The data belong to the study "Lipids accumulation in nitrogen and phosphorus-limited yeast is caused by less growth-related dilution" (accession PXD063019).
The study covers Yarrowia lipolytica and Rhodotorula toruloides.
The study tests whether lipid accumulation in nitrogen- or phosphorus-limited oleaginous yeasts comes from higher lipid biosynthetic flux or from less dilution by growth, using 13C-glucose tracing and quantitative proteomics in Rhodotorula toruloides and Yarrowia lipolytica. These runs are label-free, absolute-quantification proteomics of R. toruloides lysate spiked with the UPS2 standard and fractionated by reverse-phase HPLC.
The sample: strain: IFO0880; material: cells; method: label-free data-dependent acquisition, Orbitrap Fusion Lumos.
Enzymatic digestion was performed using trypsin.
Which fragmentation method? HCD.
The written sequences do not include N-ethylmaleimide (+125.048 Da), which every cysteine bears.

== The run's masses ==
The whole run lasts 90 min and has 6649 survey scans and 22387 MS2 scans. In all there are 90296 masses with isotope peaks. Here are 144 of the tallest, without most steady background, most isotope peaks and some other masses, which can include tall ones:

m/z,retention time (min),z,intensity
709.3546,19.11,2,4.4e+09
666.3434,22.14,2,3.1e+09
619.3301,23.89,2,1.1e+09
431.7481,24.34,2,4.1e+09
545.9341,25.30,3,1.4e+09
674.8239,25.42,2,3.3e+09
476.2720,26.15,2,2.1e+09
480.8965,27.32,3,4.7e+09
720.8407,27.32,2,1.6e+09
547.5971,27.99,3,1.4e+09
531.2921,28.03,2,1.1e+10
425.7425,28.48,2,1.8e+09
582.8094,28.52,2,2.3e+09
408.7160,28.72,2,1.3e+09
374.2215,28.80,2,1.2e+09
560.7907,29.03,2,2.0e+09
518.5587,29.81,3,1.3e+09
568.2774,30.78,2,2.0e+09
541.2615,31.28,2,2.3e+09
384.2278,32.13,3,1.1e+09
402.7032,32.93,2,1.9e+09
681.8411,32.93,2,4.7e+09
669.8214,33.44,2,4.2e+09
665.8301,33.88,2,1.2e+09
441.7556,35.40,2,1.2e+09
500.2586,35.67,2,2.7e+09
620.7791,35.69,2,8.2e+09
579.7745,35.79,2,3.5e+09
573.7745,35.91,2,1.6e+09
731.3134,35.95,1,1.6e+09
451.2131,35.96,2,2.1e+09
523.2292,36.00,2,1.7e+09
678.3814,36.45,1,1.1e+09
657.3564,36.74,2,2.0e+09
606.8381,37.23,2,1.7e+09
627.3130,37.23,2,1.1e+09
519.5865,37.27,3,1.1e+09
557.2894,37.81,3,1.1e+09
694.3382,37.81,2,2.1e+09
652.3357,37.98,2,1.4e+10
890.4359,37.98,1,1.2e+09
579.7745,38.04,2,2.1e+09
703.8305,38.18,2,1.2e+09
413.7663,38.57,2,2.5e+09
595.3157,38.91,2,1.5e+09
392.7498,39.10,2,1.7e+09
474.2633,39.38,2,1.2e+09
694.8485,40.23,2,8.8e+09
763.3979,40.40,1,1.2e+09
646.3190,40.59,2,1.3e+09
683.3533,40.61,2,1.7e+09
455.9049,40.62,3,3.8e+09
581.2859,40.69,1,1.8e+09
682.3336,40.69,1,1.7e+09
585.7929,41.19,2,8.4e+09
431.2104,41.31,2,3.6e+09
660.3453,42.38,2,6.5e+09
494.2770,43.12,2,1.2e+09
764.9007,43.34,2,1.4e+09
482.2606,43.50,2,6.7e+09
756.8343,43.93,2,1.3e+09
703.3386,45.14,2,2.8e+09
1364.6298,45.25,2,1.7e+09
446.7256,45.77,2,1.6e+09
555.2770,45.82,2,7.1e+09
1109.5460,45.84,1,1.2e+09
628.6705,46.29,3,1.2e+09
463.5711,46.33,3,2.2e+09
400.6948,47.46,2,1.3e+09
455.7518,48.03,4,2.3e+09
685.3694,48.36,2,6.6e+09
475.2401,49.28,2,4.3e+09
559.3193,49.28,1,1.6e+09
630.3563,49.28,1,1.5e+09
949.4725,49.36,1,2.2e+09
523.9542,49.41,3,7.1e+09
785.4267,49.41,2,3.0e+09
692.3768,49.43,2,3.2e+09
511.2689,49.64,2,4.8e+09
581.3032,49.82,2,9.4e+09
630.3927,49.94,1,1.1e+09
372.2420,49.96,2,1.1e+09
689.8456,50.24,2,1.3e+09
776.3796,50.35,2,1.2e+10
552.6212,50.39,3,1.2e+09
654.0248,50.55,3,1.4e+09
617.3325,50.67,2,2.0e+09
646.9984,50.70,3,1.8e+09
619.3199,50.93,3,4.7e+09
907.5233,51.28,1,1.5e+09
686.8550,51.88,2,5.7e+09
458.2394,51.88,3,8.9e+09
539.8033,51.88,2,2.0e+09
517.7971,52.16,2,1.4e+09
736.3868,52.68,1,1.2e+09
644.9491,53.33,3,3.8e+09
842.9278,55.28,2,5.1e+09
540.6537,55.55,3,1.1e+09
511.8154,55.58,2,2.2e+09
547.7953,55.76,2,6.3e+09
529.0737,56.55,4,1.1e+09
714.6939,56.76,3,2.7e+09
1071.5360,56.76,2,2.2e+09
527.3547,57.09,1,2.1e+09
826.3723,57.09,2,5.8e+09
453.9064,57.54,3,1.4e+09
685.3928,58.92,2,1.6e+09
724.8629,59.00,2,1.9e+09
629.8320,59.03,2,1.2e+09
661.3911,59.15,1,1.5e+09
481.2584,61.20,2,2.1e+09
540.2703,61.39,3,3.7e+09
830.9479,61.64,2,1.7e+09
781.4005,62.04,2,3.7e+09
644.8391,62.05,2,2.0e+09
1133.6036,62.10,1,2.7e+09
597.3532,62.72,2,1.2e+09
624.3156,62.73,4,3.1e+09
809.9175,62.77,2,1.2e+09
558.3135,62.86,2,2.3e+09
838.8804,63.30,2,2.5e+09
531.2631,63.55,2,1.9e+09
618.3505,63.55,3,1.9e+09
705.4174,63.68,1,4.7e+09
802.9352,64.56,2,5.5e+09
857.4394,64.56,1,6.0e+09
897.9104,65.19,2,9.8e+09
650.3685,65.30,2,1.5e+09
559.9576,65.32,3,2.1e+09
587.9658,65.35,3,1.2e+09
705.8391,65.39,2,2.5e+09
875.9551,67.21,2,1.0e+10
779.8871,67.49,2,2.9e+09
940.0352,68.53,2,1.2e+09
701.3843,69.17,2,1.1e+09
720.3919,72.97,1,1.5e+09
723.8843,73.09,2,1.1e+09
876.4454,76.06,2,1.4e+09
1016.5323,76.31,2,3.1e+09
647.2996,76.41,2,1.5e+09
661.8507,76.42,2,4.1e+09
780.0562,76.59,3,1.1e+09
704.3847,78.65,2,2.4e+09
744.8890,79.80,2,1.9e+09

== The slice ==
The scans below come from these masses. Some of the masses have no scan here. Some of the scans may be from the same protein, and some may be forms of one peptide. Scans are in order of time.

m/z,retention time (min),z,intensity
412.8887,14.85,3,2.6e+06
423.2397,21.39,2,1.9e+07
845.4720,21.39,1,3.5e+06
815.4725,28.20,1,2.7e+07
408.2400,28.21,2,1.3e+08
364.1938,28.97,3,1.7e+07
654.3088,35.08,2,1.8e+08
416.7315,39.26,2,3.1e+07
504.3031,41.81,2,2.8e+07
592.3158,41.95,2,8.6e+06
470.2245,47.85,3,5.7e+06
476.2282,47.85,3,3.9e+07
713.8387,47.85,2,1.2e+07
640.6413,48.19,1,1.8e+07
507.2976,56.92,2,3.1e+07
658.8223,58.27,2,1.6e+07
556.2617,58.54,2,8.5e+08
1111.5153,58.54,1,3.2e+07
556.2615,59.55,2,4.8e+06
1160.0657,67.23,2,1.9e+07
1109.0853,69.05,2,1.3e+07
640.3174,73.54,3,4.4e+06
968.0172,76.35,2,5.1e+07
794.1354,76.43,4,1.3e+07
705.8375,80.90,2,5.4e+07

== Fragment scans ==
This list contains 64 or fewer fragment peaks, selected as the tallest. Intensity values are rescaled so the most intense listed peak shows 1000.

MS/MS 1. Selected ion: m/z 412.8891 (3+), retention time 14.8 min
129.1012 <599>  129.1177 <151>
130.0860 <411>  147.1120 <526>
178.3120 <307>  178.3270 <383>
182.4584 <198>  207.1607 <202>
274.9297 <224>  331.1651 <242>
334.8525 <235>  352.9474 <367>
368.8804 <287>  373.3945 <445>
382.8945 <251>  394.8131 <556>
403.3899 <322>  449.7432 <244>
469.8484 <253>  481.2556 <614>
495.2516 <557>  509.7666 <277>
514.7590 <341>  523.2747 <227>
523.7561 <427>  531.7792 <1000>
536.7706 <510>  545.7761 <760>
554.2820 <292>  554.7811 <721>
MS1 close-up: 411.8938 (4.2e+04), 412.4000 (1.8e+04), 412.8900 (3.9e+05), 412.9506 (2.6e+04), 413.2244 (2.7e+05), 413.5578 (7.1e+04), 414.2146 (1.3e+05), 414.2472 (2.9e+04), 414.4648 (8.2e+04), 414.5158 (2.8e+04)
Explained peaks: no ion series assigned
Peptide call: unassigned

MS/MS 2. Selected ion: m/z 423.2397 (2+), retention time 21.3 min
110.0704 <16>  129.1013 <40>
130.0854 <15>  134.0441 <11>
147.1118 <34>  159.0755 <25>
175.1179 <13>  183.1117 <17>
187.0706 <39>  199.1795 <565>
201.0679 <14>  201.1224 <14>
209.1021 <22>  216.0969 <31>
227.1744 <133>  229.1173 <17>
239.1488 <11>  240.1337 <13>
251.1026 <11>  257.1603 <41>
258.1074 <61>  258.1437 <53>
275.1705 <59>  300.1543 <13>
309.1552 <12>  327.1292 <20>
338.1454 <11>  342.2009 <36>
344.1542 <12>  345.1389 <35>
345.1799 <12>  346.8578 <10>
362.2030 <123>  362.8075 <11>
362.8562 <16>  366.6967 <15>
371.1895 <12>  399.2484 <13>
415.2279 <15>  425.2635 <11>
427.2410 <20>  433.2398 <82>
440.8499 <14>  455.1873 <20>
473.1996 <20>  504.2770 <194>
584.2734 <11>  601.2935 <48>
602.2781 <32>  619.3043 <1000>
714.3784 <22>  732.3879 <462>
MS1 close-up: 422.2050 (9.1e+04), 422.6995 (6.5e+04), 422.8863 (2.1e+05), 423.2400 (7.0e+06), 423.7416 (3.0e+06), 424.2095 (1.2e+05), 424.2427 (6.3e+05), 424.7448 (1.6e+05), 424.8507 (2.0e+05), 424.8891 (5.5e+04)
Explained peaks: 147.1118 (y1); 275.1705 (y2); 362.2030 (y3); 433.2398 (y4); 504.2770 (y5); 619.3043 (y6); 732.3879 (y7); 366.6967 (y7^2+); 227.1744 (b2); 342.2009 (b3); 129.1013 (y1-H2O); 130.0854 (y1-NH3); 257.1603 (y2-H2O); 258.1437 (y2-NH3); 345.1799 (y3-NH3); 415.2279 (y4-H2O); 601.2935 (y6-H2O); 602.2781 (y6-NH3); 714.3784 (y7-H2O); 199.1795 (a2); 159.0755 (internal AS); 187.0706 (internal DA); 201.1224 (internal LD-CO); 216.0969 (internal SQ); 229.1173 (internal LD); 258.1074 (internal DAA); 300.1543 (internal LDA); 345.1389 (internal DAAS); 371.1895 (internal LDAA)
Peptide call: ILDAASQK
Est. probability: 99%

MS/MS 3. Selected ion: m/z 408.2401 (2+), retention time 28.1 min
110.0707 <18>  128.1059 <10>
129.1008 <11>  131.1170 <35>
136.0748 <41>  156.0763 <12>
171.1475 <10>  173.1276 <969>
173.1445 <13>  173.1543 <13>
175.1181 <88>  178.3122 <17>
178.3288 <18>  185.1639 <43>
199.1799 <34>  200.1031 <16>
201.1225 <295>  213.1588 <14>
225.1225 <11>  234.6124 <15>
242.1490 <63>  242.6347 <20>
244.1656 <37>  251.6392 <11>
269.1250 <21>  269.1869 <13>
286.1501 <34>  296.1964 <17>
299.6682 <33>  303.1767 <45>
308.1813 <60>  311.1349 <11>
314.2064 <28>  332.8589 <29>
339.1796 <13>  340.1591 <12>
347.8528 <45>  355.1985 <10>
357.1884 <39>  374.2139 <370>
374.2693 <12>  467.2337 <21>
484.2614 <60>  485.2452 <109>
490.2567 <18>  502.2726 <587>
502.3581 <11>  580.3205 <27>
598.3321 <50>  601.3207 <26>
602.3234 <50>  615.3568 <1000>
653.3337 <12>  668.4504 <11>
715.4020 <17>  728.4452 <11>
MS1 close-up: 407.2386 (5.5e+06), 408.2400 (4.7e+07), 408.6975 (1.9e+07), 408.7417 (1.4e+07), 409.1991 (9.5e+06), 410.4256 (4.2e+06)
Explained peaks: 175.1181 (y1); 303.1767 (y2); 374.2139 (y3); 502.2726 (y4); 251.6392 (y4^2+); 615.3568 (y5); 308.1813 (y5^2+); 728.4452 (y6); 201.1225 (b2); 314.2064 (b3); 286.1501 (y2-NH3); 357.1884 (y3-NH3); 484.2614 (y4-H2O); 485.2452 (y4-NH3); 598.3321 (y5-NH3); 299.6682 (y5-NH3^2+); 296.1964 (b3-H2O); 173.1276 (a2); 200.1031 (internal QA); 242.1490 (internal LQ)
Peptide call: SLLQAQR
Est. probability: 99%

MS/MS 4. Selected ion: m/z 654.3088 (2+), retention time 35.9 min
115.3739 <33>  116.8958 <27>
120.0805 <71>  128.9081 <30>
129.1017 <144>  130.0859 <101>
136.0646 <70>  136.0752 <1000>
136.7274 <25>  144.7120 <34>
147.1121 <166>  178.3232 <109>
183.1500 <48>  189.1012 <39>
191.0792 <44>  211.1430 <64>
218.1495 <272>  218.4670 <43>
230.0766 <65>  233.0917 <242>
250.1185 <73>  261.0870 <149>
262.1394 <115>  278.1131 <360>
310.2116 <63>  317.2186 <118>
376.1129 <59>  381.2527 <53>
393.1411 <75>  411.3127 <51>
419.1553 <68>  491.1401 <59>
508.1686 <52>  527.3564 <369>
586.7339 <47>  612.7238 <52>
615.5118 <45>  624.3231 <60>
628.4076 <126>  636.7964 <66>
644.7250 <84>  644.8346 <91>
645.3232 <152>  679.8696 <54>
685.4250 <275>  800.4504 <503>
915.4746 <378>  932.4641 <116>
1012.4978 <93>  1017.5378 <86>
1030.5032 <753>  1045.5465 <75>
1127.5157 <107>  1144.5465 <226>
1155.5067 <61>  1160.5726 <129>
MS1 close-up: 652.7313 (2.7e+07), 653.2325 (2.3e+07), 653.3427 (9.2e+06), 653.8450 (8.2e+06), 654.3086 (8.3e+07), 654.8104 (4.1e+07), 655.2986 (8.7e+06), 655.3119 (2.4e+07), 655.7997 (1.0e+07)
Explained peaks: 147.1121 (y1); 218.1495 (y2); 317.2186 (y3); 527.3564 (y5); 628.4076 (y6); 685.4250 (y7); 800.4504 (y8); 915.4746 (y9); 1030.5032 (y10); 1144.5465 (y11); 278.1131 (b2); 393.1411 (b3); 508.1686 (b4); 129.1017 (y1-H2O); 130.0859 (y1-NH3); 1012.4978 (y10-H2O); 1127.5157 (y11-NH3); 261.0870 (b2-NH3); 376.1129 (b3-NH3); 491.1401 (b4-NH3); 250.1185 (a2); 183.1500 (internal PL-CO); 211.1430 (internal PL); 230.0766 (internal ND); 310.2116 (internal PLV); 136.0752 (imm. Y)
Peptide call: YNDDDGTPLVAK
Est. probability: 99%

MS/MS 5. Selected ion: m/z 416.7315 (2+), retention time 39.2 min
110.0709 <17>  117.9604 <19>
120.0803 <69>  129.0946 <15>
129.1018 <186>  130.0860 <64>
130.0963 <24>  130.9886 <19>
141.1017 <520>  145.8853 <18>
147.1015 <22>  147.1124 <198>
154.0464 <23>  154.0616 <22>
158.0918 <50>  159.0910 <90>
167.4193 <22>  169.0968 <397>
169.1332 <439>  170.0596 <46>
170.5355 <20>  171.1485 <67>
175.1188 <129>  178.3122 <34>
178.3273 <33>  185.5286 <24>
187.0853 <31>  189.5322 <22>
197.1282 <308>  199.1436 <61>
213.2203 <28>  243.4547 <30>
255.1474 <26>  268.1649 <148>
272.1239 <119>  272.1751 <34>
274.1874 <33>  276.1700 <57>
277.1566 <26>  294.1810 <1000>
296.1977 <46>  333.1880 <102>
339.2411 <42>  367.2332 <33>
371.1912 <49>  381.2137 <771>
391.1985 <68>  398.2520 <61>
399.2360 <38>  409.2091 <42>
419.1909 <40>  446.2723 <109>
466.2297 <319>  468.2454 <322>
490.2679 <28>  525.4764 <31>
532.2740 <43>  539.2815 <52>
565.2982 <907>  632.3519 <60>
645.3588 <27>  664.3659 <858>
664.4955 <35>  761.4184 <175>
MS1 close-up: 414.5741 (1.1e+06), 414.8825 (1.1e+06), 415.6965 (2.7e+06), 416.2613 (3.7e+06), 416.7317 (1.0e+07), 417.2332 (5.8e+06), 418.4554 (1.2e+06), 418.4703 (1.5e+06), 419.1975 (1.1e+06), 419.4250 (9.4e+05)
Explained peaks: 147.1124 (y1); 294.1810 (y2); 409.2091 (y3); 466.2297 (y4); 565.2982 (y5); 664.3659 (y6); 761.4184 (y7); 381.2137 (y7^2+); 169.0968 (b2); 268.1649 (b3); 367.2332 (b4); 539.2815 (b6); 129.1018 (y1-H2O); 130.0860 (y1-NH3); 276.1700 (y2-H2O); 277.1566 (y2-NH3); 391.1985 (y3-H2O); 141.1017 (a2); 339.2411 (a4); 169.1332 (internal PV-CO); 171.1485 (internal VV-CO); 197.1282 (internal PV); 199.1436 (internal VV); 272.1239 (internal VGD); 296.1977 (internal PVV); 371.1912 (internal VVGD); 419.1909 (internal VGDF); 468.2454 (internal PVVGD); 120.0803 (imm. F)
Peptide call: APVVGDFK
Est. probability: 99%

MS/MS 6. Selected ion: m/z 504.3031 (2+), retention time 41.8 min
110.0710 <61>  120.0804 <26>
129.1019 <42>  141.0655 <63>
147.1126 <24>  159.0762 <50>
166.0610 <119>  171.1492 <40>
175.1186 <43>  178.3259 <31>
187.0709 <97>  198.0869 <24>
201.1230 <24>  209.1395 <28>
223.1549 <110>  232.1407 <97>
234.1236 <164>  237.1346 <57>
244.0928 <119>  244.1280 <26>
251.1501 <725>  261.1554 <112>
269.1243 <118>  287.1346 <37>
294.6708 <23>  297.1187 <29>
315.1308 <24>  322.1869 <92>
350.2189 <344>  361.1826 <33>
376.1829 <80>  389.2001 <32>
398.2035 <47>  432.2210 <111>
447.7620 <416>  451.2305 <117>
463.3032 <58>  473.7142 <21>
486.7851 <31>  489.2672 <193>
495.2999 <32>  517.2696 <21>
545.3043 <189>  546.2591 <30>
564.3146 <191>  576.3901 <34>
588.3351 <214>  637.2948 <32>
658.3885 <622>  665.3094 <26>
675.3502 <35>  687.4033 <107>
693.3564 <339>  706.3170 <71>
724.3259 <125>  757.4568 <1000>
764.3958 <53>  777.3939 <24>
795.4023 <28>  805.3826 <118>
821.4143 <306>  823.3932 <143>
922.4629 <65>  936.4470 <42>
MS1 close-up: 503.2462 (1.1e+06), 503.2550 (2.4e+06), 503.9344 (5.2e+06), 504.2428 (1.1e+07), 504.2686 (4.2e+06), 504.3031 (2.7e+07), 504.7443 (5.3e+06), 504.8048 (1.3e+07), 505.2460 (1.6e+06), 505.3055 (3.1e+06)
Explained peaks: 175.1186 (y1); 232.1407 (y2); 361.1826 (y3); 432.2210 (y4); 545.3043 (y5); 658.3885 (y6); 757.4568 (y7); 447.7620 (y8^2+); 251.1501 (b2); 350.2189 (b3); 463.3032 (b4); 576.3901 (b5); 223.1549 (a2); 495.2999 (precursor-H2O^2+); 159.0762 (internal EG-CO); 187.0709 (internal EG); 209.1395 (internal HV-CO); 237.1346 (internal HV); 110.0710 (imm. H)
Peptide call: LHVLLAEGR
Est. probability: 99%
Likely also present: LAEHADSVVVLDNK [z=3] - 147.1126 (y1); 261.1554 (y2); 376.1829 (y3); 451.2305 (b4); 489.2672 (y4); 588.3351 (y5); 637.2948 (b6); 687.4033 (y6); 724.3259 (b7); 823.3932 (b8); 922.4629 (b9)

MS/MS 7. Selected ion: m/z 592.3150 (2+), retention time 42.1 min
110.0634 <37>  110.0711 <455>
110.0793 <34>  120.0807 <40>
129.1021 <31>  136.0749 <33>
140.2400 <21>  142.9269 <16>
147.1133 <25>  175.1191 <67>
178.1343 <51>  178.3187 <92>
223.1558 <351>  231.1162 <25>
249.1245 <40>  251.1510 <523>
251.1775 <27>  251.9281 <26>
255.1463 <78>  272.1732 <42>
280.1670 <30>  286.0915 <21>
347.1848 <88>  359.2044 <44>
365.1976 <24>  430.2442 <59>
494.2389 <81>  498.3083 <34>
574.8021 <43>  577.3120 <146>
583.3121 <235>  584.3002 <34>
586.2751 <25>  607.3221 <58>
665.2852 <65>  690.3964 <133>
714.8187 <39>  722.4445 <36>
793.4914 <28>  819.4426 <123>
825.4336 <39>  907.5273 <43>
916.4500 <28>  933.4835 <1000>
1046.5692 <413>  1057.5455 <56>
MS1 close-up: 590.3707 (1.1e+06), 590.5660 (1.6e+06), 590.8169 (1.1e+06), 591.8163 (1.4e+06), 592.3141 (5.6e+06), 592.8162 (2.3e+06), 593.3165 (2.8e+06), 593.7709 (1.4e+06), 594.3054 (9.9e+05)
Explained peaks: 175.1191 (y1); 272.1732 (y2); 359.2044 (y3); 430.2442 (y4); 577.3120 (y5); 690.3964 (y6); 819.4426 (y7); 933.4835 (y8); 1046.5692 (y9); 251.1510 (b2); 365.1976 (b3); 494.2389 (b4); 607.3221 (b5); 825.4336 (b7); 255.1463 (y2-NH3); 916.4500 (y8-NH3); 347.1848 (b3-H2O); 223.1558 (a2); 583.3121 (precursor-H2O^2+); 110.0711 (imm. H); 120.0807 (imm. F)
Peptide call: HLNEIFASPR
Est. probability: 99%

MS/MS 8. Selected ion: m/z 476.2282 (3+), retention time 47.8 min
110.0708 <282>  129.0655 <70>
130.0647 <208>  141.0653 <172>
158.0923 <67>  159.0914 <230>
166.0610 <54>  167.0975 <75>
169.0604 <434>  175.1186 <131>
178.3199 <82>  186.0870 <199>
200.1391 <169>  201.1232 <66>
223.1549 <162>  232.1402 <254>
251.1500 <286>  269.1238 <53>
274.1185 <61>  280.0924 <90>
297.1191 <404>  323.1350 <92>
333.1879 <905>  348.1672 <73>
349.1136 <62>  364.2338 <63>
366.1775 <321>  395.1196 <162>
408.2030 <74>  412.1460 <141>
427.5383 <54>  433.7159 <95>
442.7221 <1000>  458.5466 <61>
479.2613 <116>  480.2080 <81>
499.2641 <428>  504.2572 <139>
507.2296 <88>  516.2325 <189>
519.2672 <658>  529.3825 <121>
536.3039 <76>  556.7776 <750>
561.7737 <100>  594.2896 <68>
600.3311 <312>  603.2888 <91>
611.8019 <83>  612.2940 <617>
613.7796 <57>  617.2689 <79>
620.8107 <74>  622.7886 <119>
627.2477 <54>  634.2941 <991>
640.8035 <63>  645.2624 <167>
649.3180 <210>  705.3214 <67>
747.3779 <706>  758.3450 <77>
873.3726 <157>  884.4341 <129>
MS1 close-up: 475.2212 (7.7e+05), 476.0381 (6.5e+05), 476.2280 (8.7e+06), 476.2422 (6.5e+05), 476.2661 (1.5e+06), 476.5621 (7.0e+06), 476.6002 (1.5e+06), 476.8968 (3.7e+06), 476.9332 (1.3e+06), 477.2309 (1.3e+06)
Explained peaks: 175.1186 (y1); 232.1402 (y2); 333.1879 (y3); 167.0975 (y3^2+); 519.2672 (y4); 634.2941 (y5); 747.3779 (y6); 884.4341 (y7); 442.7221 (y7^2+); 499.2641 (y8^2+); 556.7776 (y9^2+); 620.8107 (y10^2+); 649.3180 (y11^2+); 158.0923 (y1-NH3); 617.2689 (y5-NH3); 433.7159 (y7-H2O^2+); 611.8019 (y10-H2O^2+); 612.2940 (y10-NH3^2+); 640.8035 (y11-NH3^2+); 169.0604 (b2-H2O); 297.1191 (b3-H2O); 412.1460 (b4-H2O); 186.0870 (internal GQ); 223.1549 (internal IH-CO); 251.1500 (internal IH); 364.2338 (internal IHI); 366.1775 (internal DIH); 479.2613 (internal DIHI); 110.0708 (imm. H); 159.0914 (imm. W)
Peptide call: EGQDIHIN(+0.98)WTGR
Est. probability: 99%

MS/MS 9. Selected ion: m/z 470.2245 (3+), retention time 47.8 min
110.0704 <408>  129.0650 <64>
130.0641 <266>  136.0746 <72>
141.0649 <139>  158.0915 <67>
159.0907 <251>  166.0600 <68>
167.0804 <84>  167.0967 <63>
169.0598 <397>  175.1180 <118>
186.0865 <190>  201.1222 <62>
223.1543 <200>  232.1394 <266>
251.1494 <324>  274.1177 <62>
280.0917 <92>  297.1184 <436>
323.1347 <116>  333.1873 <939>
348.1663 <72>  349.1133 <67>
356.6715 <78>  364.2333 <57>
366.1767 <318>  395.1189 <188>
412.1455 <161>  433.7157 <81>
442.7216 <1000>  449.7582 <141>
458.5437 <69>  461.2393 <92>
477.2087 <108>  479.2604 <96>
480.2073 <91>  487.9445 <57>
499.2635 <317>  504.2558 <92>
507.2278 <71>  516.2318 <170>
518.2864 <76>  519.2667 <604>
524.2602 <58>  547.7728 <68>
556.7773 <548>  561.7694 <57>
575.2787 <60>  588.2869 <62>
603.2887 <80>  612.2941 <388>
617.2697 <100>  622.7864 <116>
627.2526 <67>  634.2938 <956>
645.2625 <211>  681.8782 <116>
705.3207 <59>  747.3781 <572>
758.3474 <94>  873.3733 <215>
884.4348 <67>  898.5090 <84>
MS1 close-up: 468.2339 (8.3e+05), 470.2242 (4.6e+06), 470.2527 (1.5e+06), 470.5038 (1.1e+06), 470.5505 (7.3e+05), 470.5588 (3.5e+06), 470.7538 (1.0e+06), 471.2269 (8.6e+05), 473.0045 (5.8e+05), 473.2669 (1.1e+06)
Explained peaks: 175.1180 (y1); 232.1394 (y2); 333.1873 (y3); 167.0967 (y3^2+); 519.2667 (y4); 433.7157 (y7^2+); 547.7728 (y9^2+); 158.0915 (y1-NH3); 356.6715 (y6-NH3^2+); 603.2887 (y10-NH3^2+); 169.0598 (b2-H2O); 297.1184 (b3-H2O); 412.1455 (b4-H2O); 873.3733 (b8-NH3); 348.1663 (internal HIN(-17.03)); 364.2333 (internal IHI); 366.1767 (internal DIH); 479.2604 (internal DIHI); 110.0704 (imm. H); 159.0907 (imm. W)
Peptide call: EGQDIHIN(-17.03)WTGR
Est. probability: 40%
Alternatives: EGQ(-17.03)DIHINWTGR 5%
Same sequence; the site is what is uncertain.

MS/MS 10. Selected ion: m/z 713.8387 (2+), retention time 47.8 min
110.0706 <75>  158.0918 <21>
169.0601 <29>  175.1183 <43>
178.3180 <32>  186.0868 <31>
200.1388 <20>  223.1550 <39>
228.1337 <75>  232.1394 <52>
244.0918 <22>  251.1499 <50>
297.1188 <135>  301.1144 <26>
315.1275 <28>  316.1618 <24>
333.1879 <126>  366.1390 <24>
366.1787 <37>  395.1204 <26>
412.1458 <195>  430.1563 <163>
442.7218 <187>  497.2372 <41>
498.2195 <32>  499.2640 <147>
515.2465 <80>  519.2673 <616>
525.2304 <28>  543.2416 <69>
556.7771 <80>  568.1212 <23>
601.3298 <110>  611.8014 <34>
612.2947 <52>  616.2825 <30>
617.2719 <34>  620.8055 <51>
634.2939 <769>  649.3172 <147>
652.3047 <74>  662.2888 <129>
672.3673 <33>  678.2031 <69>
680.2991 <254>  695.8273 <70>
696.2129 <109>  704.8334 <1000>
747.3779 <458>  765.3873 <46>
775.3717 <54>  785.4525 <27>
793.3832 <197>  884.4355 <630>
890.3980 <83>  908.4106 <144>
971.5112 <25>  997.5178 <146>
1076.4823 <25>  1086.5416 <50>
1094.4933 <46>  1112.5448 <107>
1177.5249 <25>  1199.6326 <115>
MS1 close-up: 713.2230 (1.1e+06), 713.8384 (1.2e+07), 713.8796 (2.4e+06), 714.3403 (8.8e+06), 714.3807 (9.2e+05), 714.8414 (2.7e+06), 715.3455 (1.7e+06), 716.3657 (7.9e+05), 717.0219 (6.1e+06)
The same neutral mass as scan 8, in a different charge state and at about the same time. Recurring here: scan 8's y5, y6, y7, y7^2+, y8^2+, y9^2+, y10^2+ and y11^2+.
Explained peaks: 175.1183 (y1); 232.1394 (y2); 333.1879 (y3); 519.2673 (y4); 634.2939 (y5); 747.3779 (y6); 884.4355 (y7); 442.7218 (y7^2+); 997.5178 (y8); 499.2640 (y8^2+); 1112.5448 (y9); 556.7771 (y9^2+); 620.8055 (y10^2+); 649.3172 (y11^2+); 315.1275 (b3); 430.1563 (b4); 543.2416 (b5); 680.2991 (b6); 793.3832 (b7); 908.4106 (b8); 1094.4933 (b9); 158.0918 (y1-NH3); 316.1618 (y3-NH3); 616.2825 (y5-H2O); 617.2719 (y5-NH3); 611.8014 (y10-H2O^2+); 612.2947 (y10-NH3^2+); 169.0601 (b2-H2O); 297.1188 (b3-H2O); 412.1458 (b4-H2O); 525.2304 (b5-H2O); 662.2888 (b6-H2O); 775.3717 (b7-H2O); 890.3980 (b8-H2O); 1076.4823 (b9-H2O); 1177.5249 (b10-H2O); 515.2465 (a5); 652.3047 (a6); 765.3873 (a7); 704.8334 (precursor-H2O^2+); 186.0868 (internal GQ); 223.1550 (internal IH-CO); 244.0918 (internal QD); 251.1499 (internal IH); 301.1144 (internal GQD); 366.1787 (internal DIH); 110.0706 (imm. H)
Peptide call: EGQDIHIN(+0.98)WTGR
Est. probability: 99%

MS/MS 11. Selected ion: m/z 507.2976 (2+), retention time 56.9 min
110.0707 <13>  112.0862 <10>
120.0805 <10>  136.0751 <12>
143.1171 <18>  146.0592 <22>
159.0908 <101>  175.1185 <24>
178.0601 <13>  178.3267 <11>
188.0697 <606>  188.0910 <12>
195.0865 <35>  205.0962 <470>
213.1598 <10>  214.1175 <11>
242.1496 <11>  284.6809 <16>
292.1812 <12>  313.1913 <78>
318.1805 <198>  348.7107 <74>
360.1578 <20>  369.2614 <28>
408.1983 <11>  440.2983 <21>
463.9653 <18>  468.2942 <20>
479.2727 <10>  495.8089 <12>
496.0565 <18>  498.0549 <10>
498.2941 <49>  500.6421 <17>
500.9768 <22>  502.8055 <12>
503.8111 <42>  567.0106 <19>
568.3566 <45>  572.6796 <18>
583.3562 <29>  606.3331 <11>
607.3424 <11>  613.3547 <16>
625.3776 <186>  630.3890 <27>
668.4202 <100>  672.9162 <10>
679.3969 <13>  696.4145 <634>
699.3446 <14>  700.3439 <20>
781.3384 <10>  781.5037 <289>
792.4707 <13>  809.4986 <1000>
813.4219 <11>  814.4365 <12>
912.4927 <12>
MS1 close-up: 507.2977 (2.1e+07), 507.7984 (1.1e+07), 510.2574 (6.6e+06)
Explained peaks: 205.0962 (y1); 318.1805 (y2); 369.2614 (b3); 440.2983 (b4); 568.3566 (b5); 284.6809 (b5^2+); 625.3776 (b6); 313.1913 (b6^2+); 696.4145 (b7); 348.7107 (b7^2+); 809.4986 (b8); 792.4707 (b8-NH3); 668.4202 (a7); 781.5037 (a8); 498.2941 (precursor-H2O^2+); 213.1598 (internal IV); 242.1496 (internal GAL); 112.0862 (imm. R-NH3); 159.0908 (imm. W)
Peptide call: RIVAQGALW
Est. probability: 99%

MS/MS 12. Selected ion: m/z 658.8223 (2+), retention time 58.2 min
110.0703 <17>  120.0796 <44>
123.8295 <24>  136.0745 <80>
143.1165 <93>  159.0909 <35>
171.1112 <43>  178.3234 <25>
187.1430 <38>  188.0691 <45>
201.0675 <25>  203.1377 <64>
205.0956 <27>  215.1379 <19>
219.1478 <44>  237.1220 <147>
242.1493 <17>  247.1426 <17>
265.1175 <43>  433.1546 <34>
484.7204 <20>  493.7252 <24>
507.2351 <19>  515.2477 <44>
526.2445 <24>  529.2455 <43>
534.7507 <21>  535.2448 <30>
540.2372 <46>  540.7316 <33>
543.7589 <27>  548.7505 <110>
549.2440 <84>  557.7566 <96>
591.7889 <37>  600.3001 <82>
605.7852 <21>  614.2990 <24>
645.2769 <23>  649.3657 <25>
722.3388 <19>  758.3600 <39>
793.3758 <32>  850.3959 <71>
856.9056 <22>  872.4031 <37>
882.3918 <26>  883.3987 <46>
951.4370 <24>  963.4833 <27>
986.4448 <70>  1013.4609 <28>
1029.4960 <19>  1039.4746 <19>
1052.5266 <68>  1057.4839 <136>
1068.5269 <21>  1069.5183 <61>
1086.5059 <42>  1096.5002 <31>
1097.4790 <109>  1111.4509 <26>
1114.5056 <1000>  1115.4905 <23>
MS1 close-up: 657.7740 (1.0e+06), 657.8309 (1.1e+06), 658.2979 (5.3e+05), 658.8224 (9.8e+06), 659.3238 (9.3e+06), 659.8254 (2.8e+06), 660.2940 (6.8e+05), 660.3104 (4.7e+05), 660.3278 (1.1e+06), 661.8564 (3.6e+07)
Explained peaks: 203.1377 (y2); 1052.5266 (y10); 265.1175 (b2); 645.2769 (b5); 758.3600 (b6); 872.4031 (b7); 986.4448 (b8); 493.7252 (b8^2+); 1057.4839 (b9); 529.2455 (b9^2+); 1114.5056 (b10); 557.7566 (b10^2+); 614.2990 (b11^2+); 242.1493 (y3-H2O); 484.7204 (b8-H2O^2+); 1039.4746 (b9-H2O); 1096.5002 (b10-H2O); 1097.4790 (b10-NH3); 548.7505 (b10-H2O^2+); 549.2440 (b10-NH3^2+); 605.7852 (b11-NH3^2+); 237.1220 (a2); 1086.5059 (a10); 143.1165 (internal GI-CO); 171.1112 (internal GI); 110.0703 (imm. H); 136.0745 (imm. Y); 159.0909 (imm. W)
Peptide call: TYGWHLNNAGIA
Est. probability: 99%

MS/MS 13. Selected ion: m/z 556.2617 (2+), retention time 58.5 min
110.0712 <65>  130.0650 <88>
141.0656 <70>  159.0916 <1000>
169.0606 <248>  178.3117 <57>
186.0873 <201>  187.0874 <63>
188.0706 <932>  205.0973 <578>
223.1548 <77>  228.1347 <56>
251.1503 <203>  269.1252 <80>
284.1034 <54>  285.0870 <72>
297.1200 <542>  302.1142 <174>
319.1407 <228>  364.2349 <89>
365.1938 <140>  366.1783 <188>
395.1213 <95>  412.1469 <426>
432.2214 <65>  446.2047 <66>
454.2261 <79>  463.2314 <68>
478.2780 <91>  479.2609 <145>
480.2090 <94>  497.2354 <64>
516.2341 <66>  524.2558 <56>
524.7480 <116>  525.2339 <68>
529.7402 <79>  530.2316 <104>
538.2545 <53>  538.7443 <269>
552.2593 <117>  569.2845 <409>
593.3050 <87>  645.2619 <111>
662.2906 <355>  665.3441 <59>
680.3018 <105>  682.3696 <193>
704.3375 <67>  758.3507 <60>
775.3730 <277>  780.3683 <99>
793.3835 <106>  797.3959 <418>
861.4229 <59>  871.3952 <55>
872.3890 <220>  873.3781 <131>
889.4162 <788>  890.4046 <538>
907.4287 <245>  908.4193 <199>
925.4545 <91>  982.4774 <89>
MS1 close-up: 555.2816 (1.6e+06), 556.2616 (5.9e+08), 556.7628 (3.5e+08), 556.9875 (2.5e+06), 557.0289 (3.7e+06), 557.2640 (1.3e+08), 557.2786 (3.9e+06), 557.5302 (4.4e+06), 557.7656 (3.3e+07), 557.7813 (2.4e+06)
Compared with scan 8, the neutral mass is about 315.15 Da lighter. Shifted by that mass, divided by the ion's charge: scan 8's y5 to 319.1407 (y2 here), y6 to 432.2214 (y3 here), y7 to 569.2845 (y4 here), y10^2+ to 463.2314 (y7^2+ here).
Explained peaks: 205.0973 (y1); 319.1407 (y2); 432.2214 (y3); 569.2845 (y4); 682.3696 (y5); 797.3959 (y6); 925.4545 (y7); 463.2314 (y7^2+); 982.4774 (y8); 680.3018 (b6); 793.3835 (b7); 907.4287 (b8); 187.0874 (y1-H2O); 302.1142 (y2-NH3); 552.2593 (y4-NH3); 665.3441 (y5-NH3); 780.3683 (y6-NH3); 169.0606 (b2-H2O); 297.1200 (b3-H2O); 412.1469 (b4-H2O); 525.2339 (b5-H2O); 662.2906 (b6-H2O); 775.3730 (b7-H2O); 889.4162 (b8-H2O); 890.4046 (b8-NH3); 186.0873 (internal GQ); 223.1548 (internal IH-CO); 228.1347 (internal IN); 251.1503 (internal IH); 364.2349 (internal IHI); 365.1938 (internal HIN); 366.1783 (internal DIH); 478.2780 (internal IHIN); 479.2609 (internal DIHI); 110.0712 (imm. H); 159.0916 (imm. W)
Peptide call: EGQDIHINW
Est. probability: 99%

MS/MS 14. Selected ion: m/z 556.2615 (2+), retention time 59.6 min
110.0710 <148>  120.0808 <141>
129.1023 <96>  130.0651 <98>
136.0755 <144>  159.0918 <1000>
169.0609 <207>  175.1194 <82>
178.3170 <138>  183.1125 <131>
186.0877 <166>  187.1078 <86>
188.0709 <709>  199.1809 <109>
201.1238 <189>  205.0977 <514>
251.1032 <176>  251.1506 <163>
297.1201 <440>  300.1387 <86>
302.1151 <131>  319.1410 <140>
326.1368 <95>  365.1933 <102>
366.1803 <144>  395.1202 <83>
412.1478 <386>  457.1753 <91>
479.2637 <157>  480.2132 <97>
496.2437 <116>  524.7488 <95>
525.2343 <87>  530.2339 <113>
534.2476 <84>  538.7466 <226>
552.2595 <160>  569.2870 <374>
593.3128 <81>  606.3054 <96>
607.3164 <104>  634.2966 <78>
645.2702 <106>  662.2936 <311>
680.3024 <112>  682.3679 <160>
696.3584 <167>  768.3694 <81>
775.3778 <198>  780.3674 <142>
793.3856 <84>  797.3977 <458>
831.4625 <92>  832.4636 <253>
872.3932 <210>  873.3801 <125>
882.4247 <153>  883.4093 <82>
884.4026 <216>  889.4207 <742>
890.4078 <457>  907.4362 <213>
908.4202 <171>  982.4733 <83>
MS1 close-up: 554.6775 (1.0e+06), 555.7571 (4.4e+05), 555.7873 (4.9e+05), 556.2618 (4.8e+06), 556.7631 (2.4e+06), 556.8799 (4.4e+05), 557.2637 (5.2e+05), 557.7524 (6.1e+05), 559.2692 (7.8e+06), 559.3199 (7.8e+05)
The same precursor as scan 13. Recurring here: that scan's b7, b8, y1, y2, y4, y5, y6 and y8.
Explained peaks: 205.0977 (y1); 319.1410 (y2); 569.2870 (y4); 682.3679 (y5); 797.3977 (y6); 982.4733 (y8); 680.3024 (b6); 793.3856 (b7); 907.4362 (b8); 302.1151 (y2-NH3); 552.2595 (y4-NH3); 780.3674 (y6-NH3); 908.4202 (y7-NH3); 169.0609 (b2-H2O); 297.1201 (b3-H2O); 412.1478 (b4-H2O); 525.2343 (b5-H2O); 662.2936 (b6-H2O); 775.3778 (b7-H2O); 889.4207 (b8-H2O); 890.4078 (b8-NH3); 186.0877 (internal GQ); 251.1506 (internal IH); 365.1933 (internal HIN); 366.1803 (internal DIH); 479.2637 (internal DIHI); 110.0710 (imm. H); 159.0918 (imm. W)
Peptide call: EGQDIHINW
Est. probability: 99%

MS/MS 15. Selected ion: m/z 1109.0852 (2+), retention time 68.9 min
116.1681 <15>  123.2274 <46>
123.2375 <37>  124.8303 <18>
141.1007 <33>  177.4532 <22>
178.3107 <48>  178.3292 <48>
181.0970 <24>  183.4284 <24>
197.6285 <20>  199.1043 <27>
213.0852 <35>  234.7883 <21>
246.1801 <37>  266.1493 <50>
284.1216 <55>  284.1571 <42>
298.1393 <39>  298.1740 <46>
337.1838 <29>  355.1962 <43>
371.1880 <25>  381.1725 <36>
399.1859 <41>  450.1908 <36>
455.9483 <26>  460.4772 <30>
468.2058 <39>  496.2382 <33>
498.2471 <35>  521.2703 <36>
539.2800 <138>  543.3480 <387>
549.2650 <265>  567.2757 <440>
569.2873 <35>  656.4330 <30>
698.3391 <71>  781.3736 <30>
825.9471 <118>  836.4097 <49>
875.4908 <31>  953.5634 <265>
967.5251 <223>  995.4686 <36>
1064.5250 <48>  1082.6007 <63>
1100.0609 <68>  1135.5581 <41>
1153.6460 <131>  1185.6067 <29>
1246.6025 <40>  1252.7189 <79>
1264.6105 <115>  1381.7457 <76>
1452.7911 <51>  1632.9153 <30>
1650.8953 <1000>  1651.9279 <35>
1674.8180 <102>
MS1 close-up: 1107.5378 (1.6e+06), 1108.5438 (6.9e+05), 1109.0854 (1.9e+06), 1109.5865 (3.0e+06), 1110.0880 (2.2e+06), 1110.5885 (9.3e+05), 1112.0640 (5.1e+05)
Explained peaks: 246.1801 (y2); 543.3480 (y5); 656.4330 (y6); 953.5634 (y9); 1082.6007 (y10); 1153.6460 (y11); 1252.7189 (y12); 1381.7457 (y13); 1452.7911 (y14); 1650.8953 (y16); 825.9471 (y16^2+); 875.4908 (y17^2+); 967.5251 (y19^2+); 284.1216 (b3); 381.1725 (b4); 468.2058 (b5); 567.2757 (b6); 836.4097 (b9); 1064.5250 (b11); 1135.5581 (b12); 1264.6105 (b13); 1674.8180 (b17); 450.1908 (b5-H2O); 549.2650 (b6-H2O); 1246.6025 (b13-H2O); 141.1007 (a2); 539.2800 (a6); 1100.0609 (precursor-H2O^2+); 213.0852 (internal PD); 266.1493 (internal PSV-H2O); 284.1571 (internal PSV); 298.1393 (internal AEP); 298.1740 (internal VPT); 399.1859 (internal DPSV); 496.2382 (internal PDPSV); 569.2873 (internal PTAEVA)
Peptide call: APDPSVPTAEVAEPEAIPTVVK
Est. probability: 98%

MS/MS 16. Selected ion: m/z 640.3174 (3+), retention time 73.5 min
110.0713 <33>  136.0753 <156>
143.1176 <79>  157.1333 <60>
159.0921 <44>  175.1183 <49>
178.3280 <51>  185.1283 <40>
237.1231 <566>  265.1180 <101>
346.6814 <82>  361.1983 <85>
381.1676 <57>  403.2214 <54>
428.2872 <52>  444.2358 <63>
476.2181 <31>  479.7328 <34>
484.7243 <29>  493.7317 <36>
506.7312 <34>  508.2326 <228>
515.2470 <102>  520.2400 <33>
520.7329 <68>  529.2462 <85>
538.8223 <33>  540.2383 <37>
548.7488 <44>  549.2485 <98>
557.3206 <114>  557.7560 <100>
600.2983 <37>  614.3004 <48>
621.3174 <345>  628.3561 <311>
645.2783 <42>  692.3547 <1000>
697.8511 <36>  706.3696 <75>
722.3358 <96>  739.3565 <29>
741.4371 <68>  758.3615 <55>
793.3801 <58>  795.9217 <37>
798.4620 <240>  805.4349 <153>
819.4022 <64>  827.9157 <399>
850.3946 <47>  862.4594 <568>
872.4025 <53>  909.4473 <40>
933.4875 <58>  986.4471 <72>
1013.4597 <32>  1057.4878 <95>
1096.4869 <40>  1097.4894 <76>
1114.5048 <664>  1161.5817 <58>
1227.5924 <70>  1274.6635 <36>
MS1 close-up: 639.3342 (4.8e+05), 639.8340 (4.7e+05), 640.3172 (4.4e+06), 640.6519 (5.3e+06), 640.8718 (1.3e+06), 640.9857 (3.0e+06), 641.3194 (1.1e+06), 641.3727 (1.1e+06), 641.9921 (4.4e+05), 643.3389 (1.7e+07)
Against scan 12, the neutral mass is about 602.30 Da heavier. Recurring here: that scan's b7, b8, b8^2+, b9, b9^2+, b10, b10^2+ and b11^2+. Shifted by that mass: that scan's y2 to 805.4349 (y6 here).
Explained peaks: 175.1183 (y1); 361.1983 (y2); 508.2326 (y3); 621.3174 (y4); 692.3547 (y5); 346.6814 (y5^2+); 805.4349 (y6); 403.2214 (y6^2+); 862.4594 (y7); 933.4875 (y8); 1161.5817 (y10); 1274.6635 (y11); 827.9157 (y14^2+); 909.4473 (y15^2+); 265.1180 (b2); 645.2783 (b5); 758.3615 (b6); 872.4025 (b7); 986.4471 (b8); 493.7317 (b8^2+); 1057.4878 (b9); 529.2462 (b9^2+); 1114.5048 (b10); 557.7560 (b10^2+); 1227.5924 (b11); 614.3004 (b11^2+); 444.2358 (y3-CH4SO); 557.3206 (y4-CH4SO); 628.3561 (y5-CH4SO); 741.4371 (y6-CH4SO); 798.4620 (y7-CH4SO); 795.9217 (y14-CH4SO^2+); 819.4022 (y14-NH3^2+); 484.7243 (b8-H2O^2+); 520.2400 (b9-H2O^2+); 520.7329 (b9-NH3^2+); 1096.4869 (b10-H2O); 548.7488 (b10-H2O^2+); 549.2485 (b10-NH3^2+); 697.8511 (b13-NH3^2+); 237.1231 (a2); 157.1333 (internal IA-CO); 185.1283 (internal IA); 381.1676 (internal GWH); 110.0713 (imm. H); 136.0753 (imm. Y); 159.0921 (imm. W)
Peptide call: TYGWHLNNAGIALM(+15.99)WR
Est. probability: 99%

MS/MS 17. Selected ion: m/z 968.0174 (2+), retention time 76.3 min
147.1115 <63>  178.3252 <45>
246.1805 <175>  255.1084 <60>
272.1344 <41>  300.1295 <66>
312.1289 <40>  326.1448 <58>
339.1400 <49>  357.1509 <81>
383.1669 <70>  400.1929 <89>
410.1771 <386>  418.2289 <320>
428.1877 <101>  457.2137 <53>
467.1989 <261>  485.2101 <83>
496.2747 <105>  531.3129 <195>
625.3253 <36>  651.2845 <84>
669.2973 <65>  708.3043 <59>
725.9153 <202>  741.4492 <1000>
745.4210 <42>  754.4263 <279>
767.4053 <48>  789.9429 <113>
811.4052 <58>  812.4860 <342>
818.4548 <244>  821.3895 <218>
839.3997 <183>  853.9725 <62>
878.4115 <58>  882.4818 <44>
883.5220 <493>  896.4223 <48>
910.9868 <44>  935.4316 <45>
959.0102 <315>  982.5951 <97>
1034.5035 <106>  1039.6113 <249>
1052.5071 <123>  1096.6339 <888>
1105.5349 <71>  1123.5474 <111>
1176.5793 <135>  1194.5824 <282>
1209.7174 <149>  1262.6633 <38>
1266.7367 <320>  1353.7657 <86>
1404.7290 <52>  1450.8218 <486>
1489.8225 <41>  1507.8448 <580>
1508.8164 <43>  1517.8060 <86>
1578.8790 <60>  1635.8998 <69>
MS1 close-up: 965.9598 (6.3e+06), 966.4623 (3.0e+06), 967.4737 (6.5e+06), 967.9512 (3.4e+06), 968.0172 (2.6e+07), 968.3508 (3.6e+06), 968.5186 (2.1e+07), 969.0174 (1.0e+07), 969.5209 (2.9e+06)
Explained peaks: 147.1115 (y1); 246.1805 (y2); 418.2289 (y4); 531.3129 (y5); 741.4492 (y7); 812.4860 (y8); 883.5220 (y9); 982.5951 (y10); 1039.6113 (y11); 1096.6339 (y12); 1209.7174 (y13); 1266.7367 (y14); 1353.7657 (y15); 1450.8218 (y16); 725.9153 (y16^2+); 1507.8448 (y17); 754.4263 (y17^2+); 1578.8790 (y18); 789.9429 (y18^2+); 1635.8998 (y19); 818.4548 (y19^2+); 853.9725 (y20^2+); 882.4818 (y21^2+); 910.9868 (y22^2+); 300.1295 (b5); 357.1509 (b6); 428.1877 (b7); 485.2101 (b8); 669.2973 (b10); 839.3997 (b12); 896.4223 (b13); 1052.5071 (b15); 1123.5474 (b16); 1194.5824 (b17); 1404.7290 (b19); 1517.8060 (b20); 1489.8225 (y17-H2O); 745.4210 (y17-H2O^2+); 339.1400 (b6-H2O); 410.1771 (b7-H2O); 467.1989 (b8-H2O); 651.2845 (b10-H2O); 708.3043 (b11-H2O); 821.3895 (b12-H2O); 878.4115 (b13-H2O); 935.4316 (b14-H2O); 1034.5035 (b15-H2O); 1105.5349 (b16-H2O); 1176.5793 (b17-H2O); 272.1344 (a5); 400.1929 (a7); 457.2137 (a8); 811.4052 (a12); 959.0102 (precursor-H2O^2+); 496.2747 (internal PLLGD)
Peptide call: GGGGAGAGPSGLGGVAAPLLGDVK
Est. probability: 99%

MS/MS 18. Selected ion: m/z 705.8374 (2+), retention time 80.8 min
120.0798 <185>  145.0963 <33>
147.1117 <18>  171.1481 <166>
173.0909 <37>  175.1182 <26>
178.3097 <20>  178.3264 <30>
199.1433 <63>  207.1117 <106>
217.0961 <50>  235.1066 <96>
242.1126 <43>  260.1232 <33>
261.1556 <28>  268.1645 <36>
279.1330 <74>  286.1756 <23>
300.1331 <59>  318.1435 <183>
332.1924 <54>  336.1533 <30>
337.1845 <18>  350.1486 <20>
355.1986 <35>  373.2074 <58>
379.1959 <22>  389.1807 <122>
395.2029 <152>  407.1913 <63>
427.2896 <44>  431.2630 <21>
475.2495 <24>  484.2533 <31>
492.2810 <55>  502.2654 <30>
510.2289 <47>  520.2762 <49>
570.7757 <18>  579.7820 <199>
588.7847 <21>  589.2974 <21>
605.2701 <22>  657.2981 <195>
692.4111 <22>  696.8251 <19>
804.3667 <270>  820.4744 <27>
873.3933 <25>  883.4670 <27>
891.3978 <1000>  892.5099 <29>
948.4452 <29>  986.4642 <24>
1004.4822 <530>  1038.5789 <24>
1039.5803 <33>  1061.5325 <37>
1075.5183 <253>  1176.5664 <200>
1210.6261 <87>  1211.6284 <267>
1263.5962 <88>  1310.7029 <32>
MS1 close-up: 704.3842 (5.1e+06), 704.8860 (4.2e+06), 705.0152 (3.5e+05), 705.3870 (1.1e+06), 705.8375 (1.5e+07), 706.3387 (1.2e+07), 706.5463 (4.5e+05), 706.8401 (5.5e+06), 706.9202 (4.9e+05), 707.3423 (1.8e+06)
Explained peaks: 175.1182 (y1); 395.2029 (y3); 510.2289 (y4); 657.2981 (y5); 804.3667 (y6); 891.3978 (y7); 1004.4822 (y8); 1075.5183 (y9); 1176.5664 (y10); 588.7847 (y10^2+); 1263.5962 (y11); 235.1066 (b2); 336.1533 (b3); 407.1913 (b4); 520.2762 (b5); 873.3933 (y7-H2O); 986.4642 (y8-H2O); 579.7820 (y10-H2O^2+); 217.0961 (b2-H2O); 318.1435 (b3-H2O); 389.1807 (b4-H2O); 502.2654 (b5-H2O); 589.2974 (b6-H2O); 207.1117 (a2); 379.1959 (a4); 492.2810 (a5); 696.8251 (precursor-H2O^2+); 145.0963 (internal TA-CO); 173.0909 (internal TA); 242.1126 (internal STA-H2O); 260.1232 (internal STA); 268.1645 (internal TAL-H2O); 286.1756 (internal TAL); 373.2074 (internal STAL); 120.0798 (imm. F)
Peptide call: FSTALSFFDGYR
Est. probability: 99%

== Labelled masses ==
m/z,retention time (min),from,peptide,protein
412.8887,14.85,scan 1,no label,-
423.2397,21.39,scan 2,ILDAASQK,"6-phosphogluconate dehydrogenase, decarboxylating (A0A2T0A6H7)"
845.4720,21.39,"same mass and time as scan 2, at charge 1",ILDAASQK,"6-phosphogluconate dehydrogenase, decarboxylating (A0A2T0A6H7)"
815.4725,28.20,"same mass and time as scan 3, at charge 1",SLLQAQR,"6-phosphogluconate dehydrogenase, decarboxylating (A0A2T0A6H7)"
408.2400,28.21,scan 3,SLLQAQR,"6-phosphogluconate dehydrogenase, decarboxylating (A0A2T0A6H7)"
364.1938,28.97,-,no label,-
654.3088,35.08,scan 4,YNDDDGTPLVAK,"6-phosphogluconate dehydrogenase, decarboxylating (A0A2T0A6H7)"
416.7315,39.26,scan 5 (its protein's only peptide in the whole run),APVVGDFK,21S rRNA pseudouridine(2819) synthase (A0A0K3CKF7) (rests on one peptide)
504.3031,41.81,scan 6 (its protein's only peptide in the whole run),LHVLLAEGR,50S ribosomal protein L22 (A0A0K3CLZ4) (rests on one peptide)
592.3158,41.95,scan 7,HLNEIFASPR,Ribosome 60S biogenesis N-terminal-domain containing protein (A0A0K3CKV2)
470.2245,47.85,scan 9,EGQDIHIN(-17.03)WTGR (only a guess),"6-phosphogluconate dehydrogenase, decarboxylating (A0A2T0A6H7), if the peptide is right"
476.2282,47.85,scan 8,EGQDIHIN(+0.98)WTGR,"6-phosphogluconate dehydrogenase, decarboxylating (A0A2T0A6H7)"
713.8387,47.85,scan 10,EGQDIHIN(+0.98)WTGR,"6-phosphogluconate dehydrogenase, decarboxylating (A0A2T0A6H7)"
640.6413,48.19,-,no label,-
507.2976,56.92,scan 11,RIVAQGALW,"6-phosphogluconate dehydrogenase, decarboxylating (A0A2T0A6H7)"
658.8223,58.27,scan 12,TYGWHLNNAGIA,"6-phosphogluconate dehydrogenase, decarboxylating (A0A2T0A6H7)"
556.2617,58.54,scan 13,EGQDIHINW,"6-phosphogluconate dehydrogenase, decarboxylating (A0A2T0A6H7)"
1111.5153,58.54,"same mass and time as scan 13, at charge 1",EGQDIHINW,"6-phosphogluconate dehydrogenase, decarboxylating (A0A2T0A6H7)"
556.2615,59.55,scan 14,EGQDIHINW,"6-phosphogluconate dehydrogenase, decarboxylating (A0A2T0A6H7)"
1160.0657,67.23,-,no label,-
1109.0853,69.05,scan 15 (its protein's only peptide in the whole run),APDPSVPTAEVAEPEAIPTVVK,FGENESH: predicted gene_3.436 protein (A0A0K3C8Q9) (rests on one peptide)
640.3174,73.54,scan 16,TYGWHLNNAGIALM(+15.99)WR,"6-phosphogluconate dehydrogenase, decarboxylating (A0A2T0A6H7)"
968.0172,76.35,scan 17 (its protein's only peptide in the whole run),GGGGAGAGPSGLGGVAAPLLGDVK,EXS family-domain containing protein (A0A2T0A4M2) (rests on one peptide)
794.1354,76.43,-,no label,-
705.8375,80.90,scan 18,FSTALSFFDGYR,"6-phosphogluconate dehydrogenase, decarboxylating (A0A2T0A6H7)"

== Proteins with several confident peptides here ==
- Scans 2, 3, 4, 8, 10, 11, 12, 13, 14, 16 and 18: 9 peptides of 6-phosphogluconate dehydrogenase, decarboxylating (AAT19DRAFT_15167, A0A2T0A6H7). These scans cover residues 243-262, 349-364, 409-417, 424-435, 442-448 and 469-480 of its 491 residues. Scan 9 may belong here too.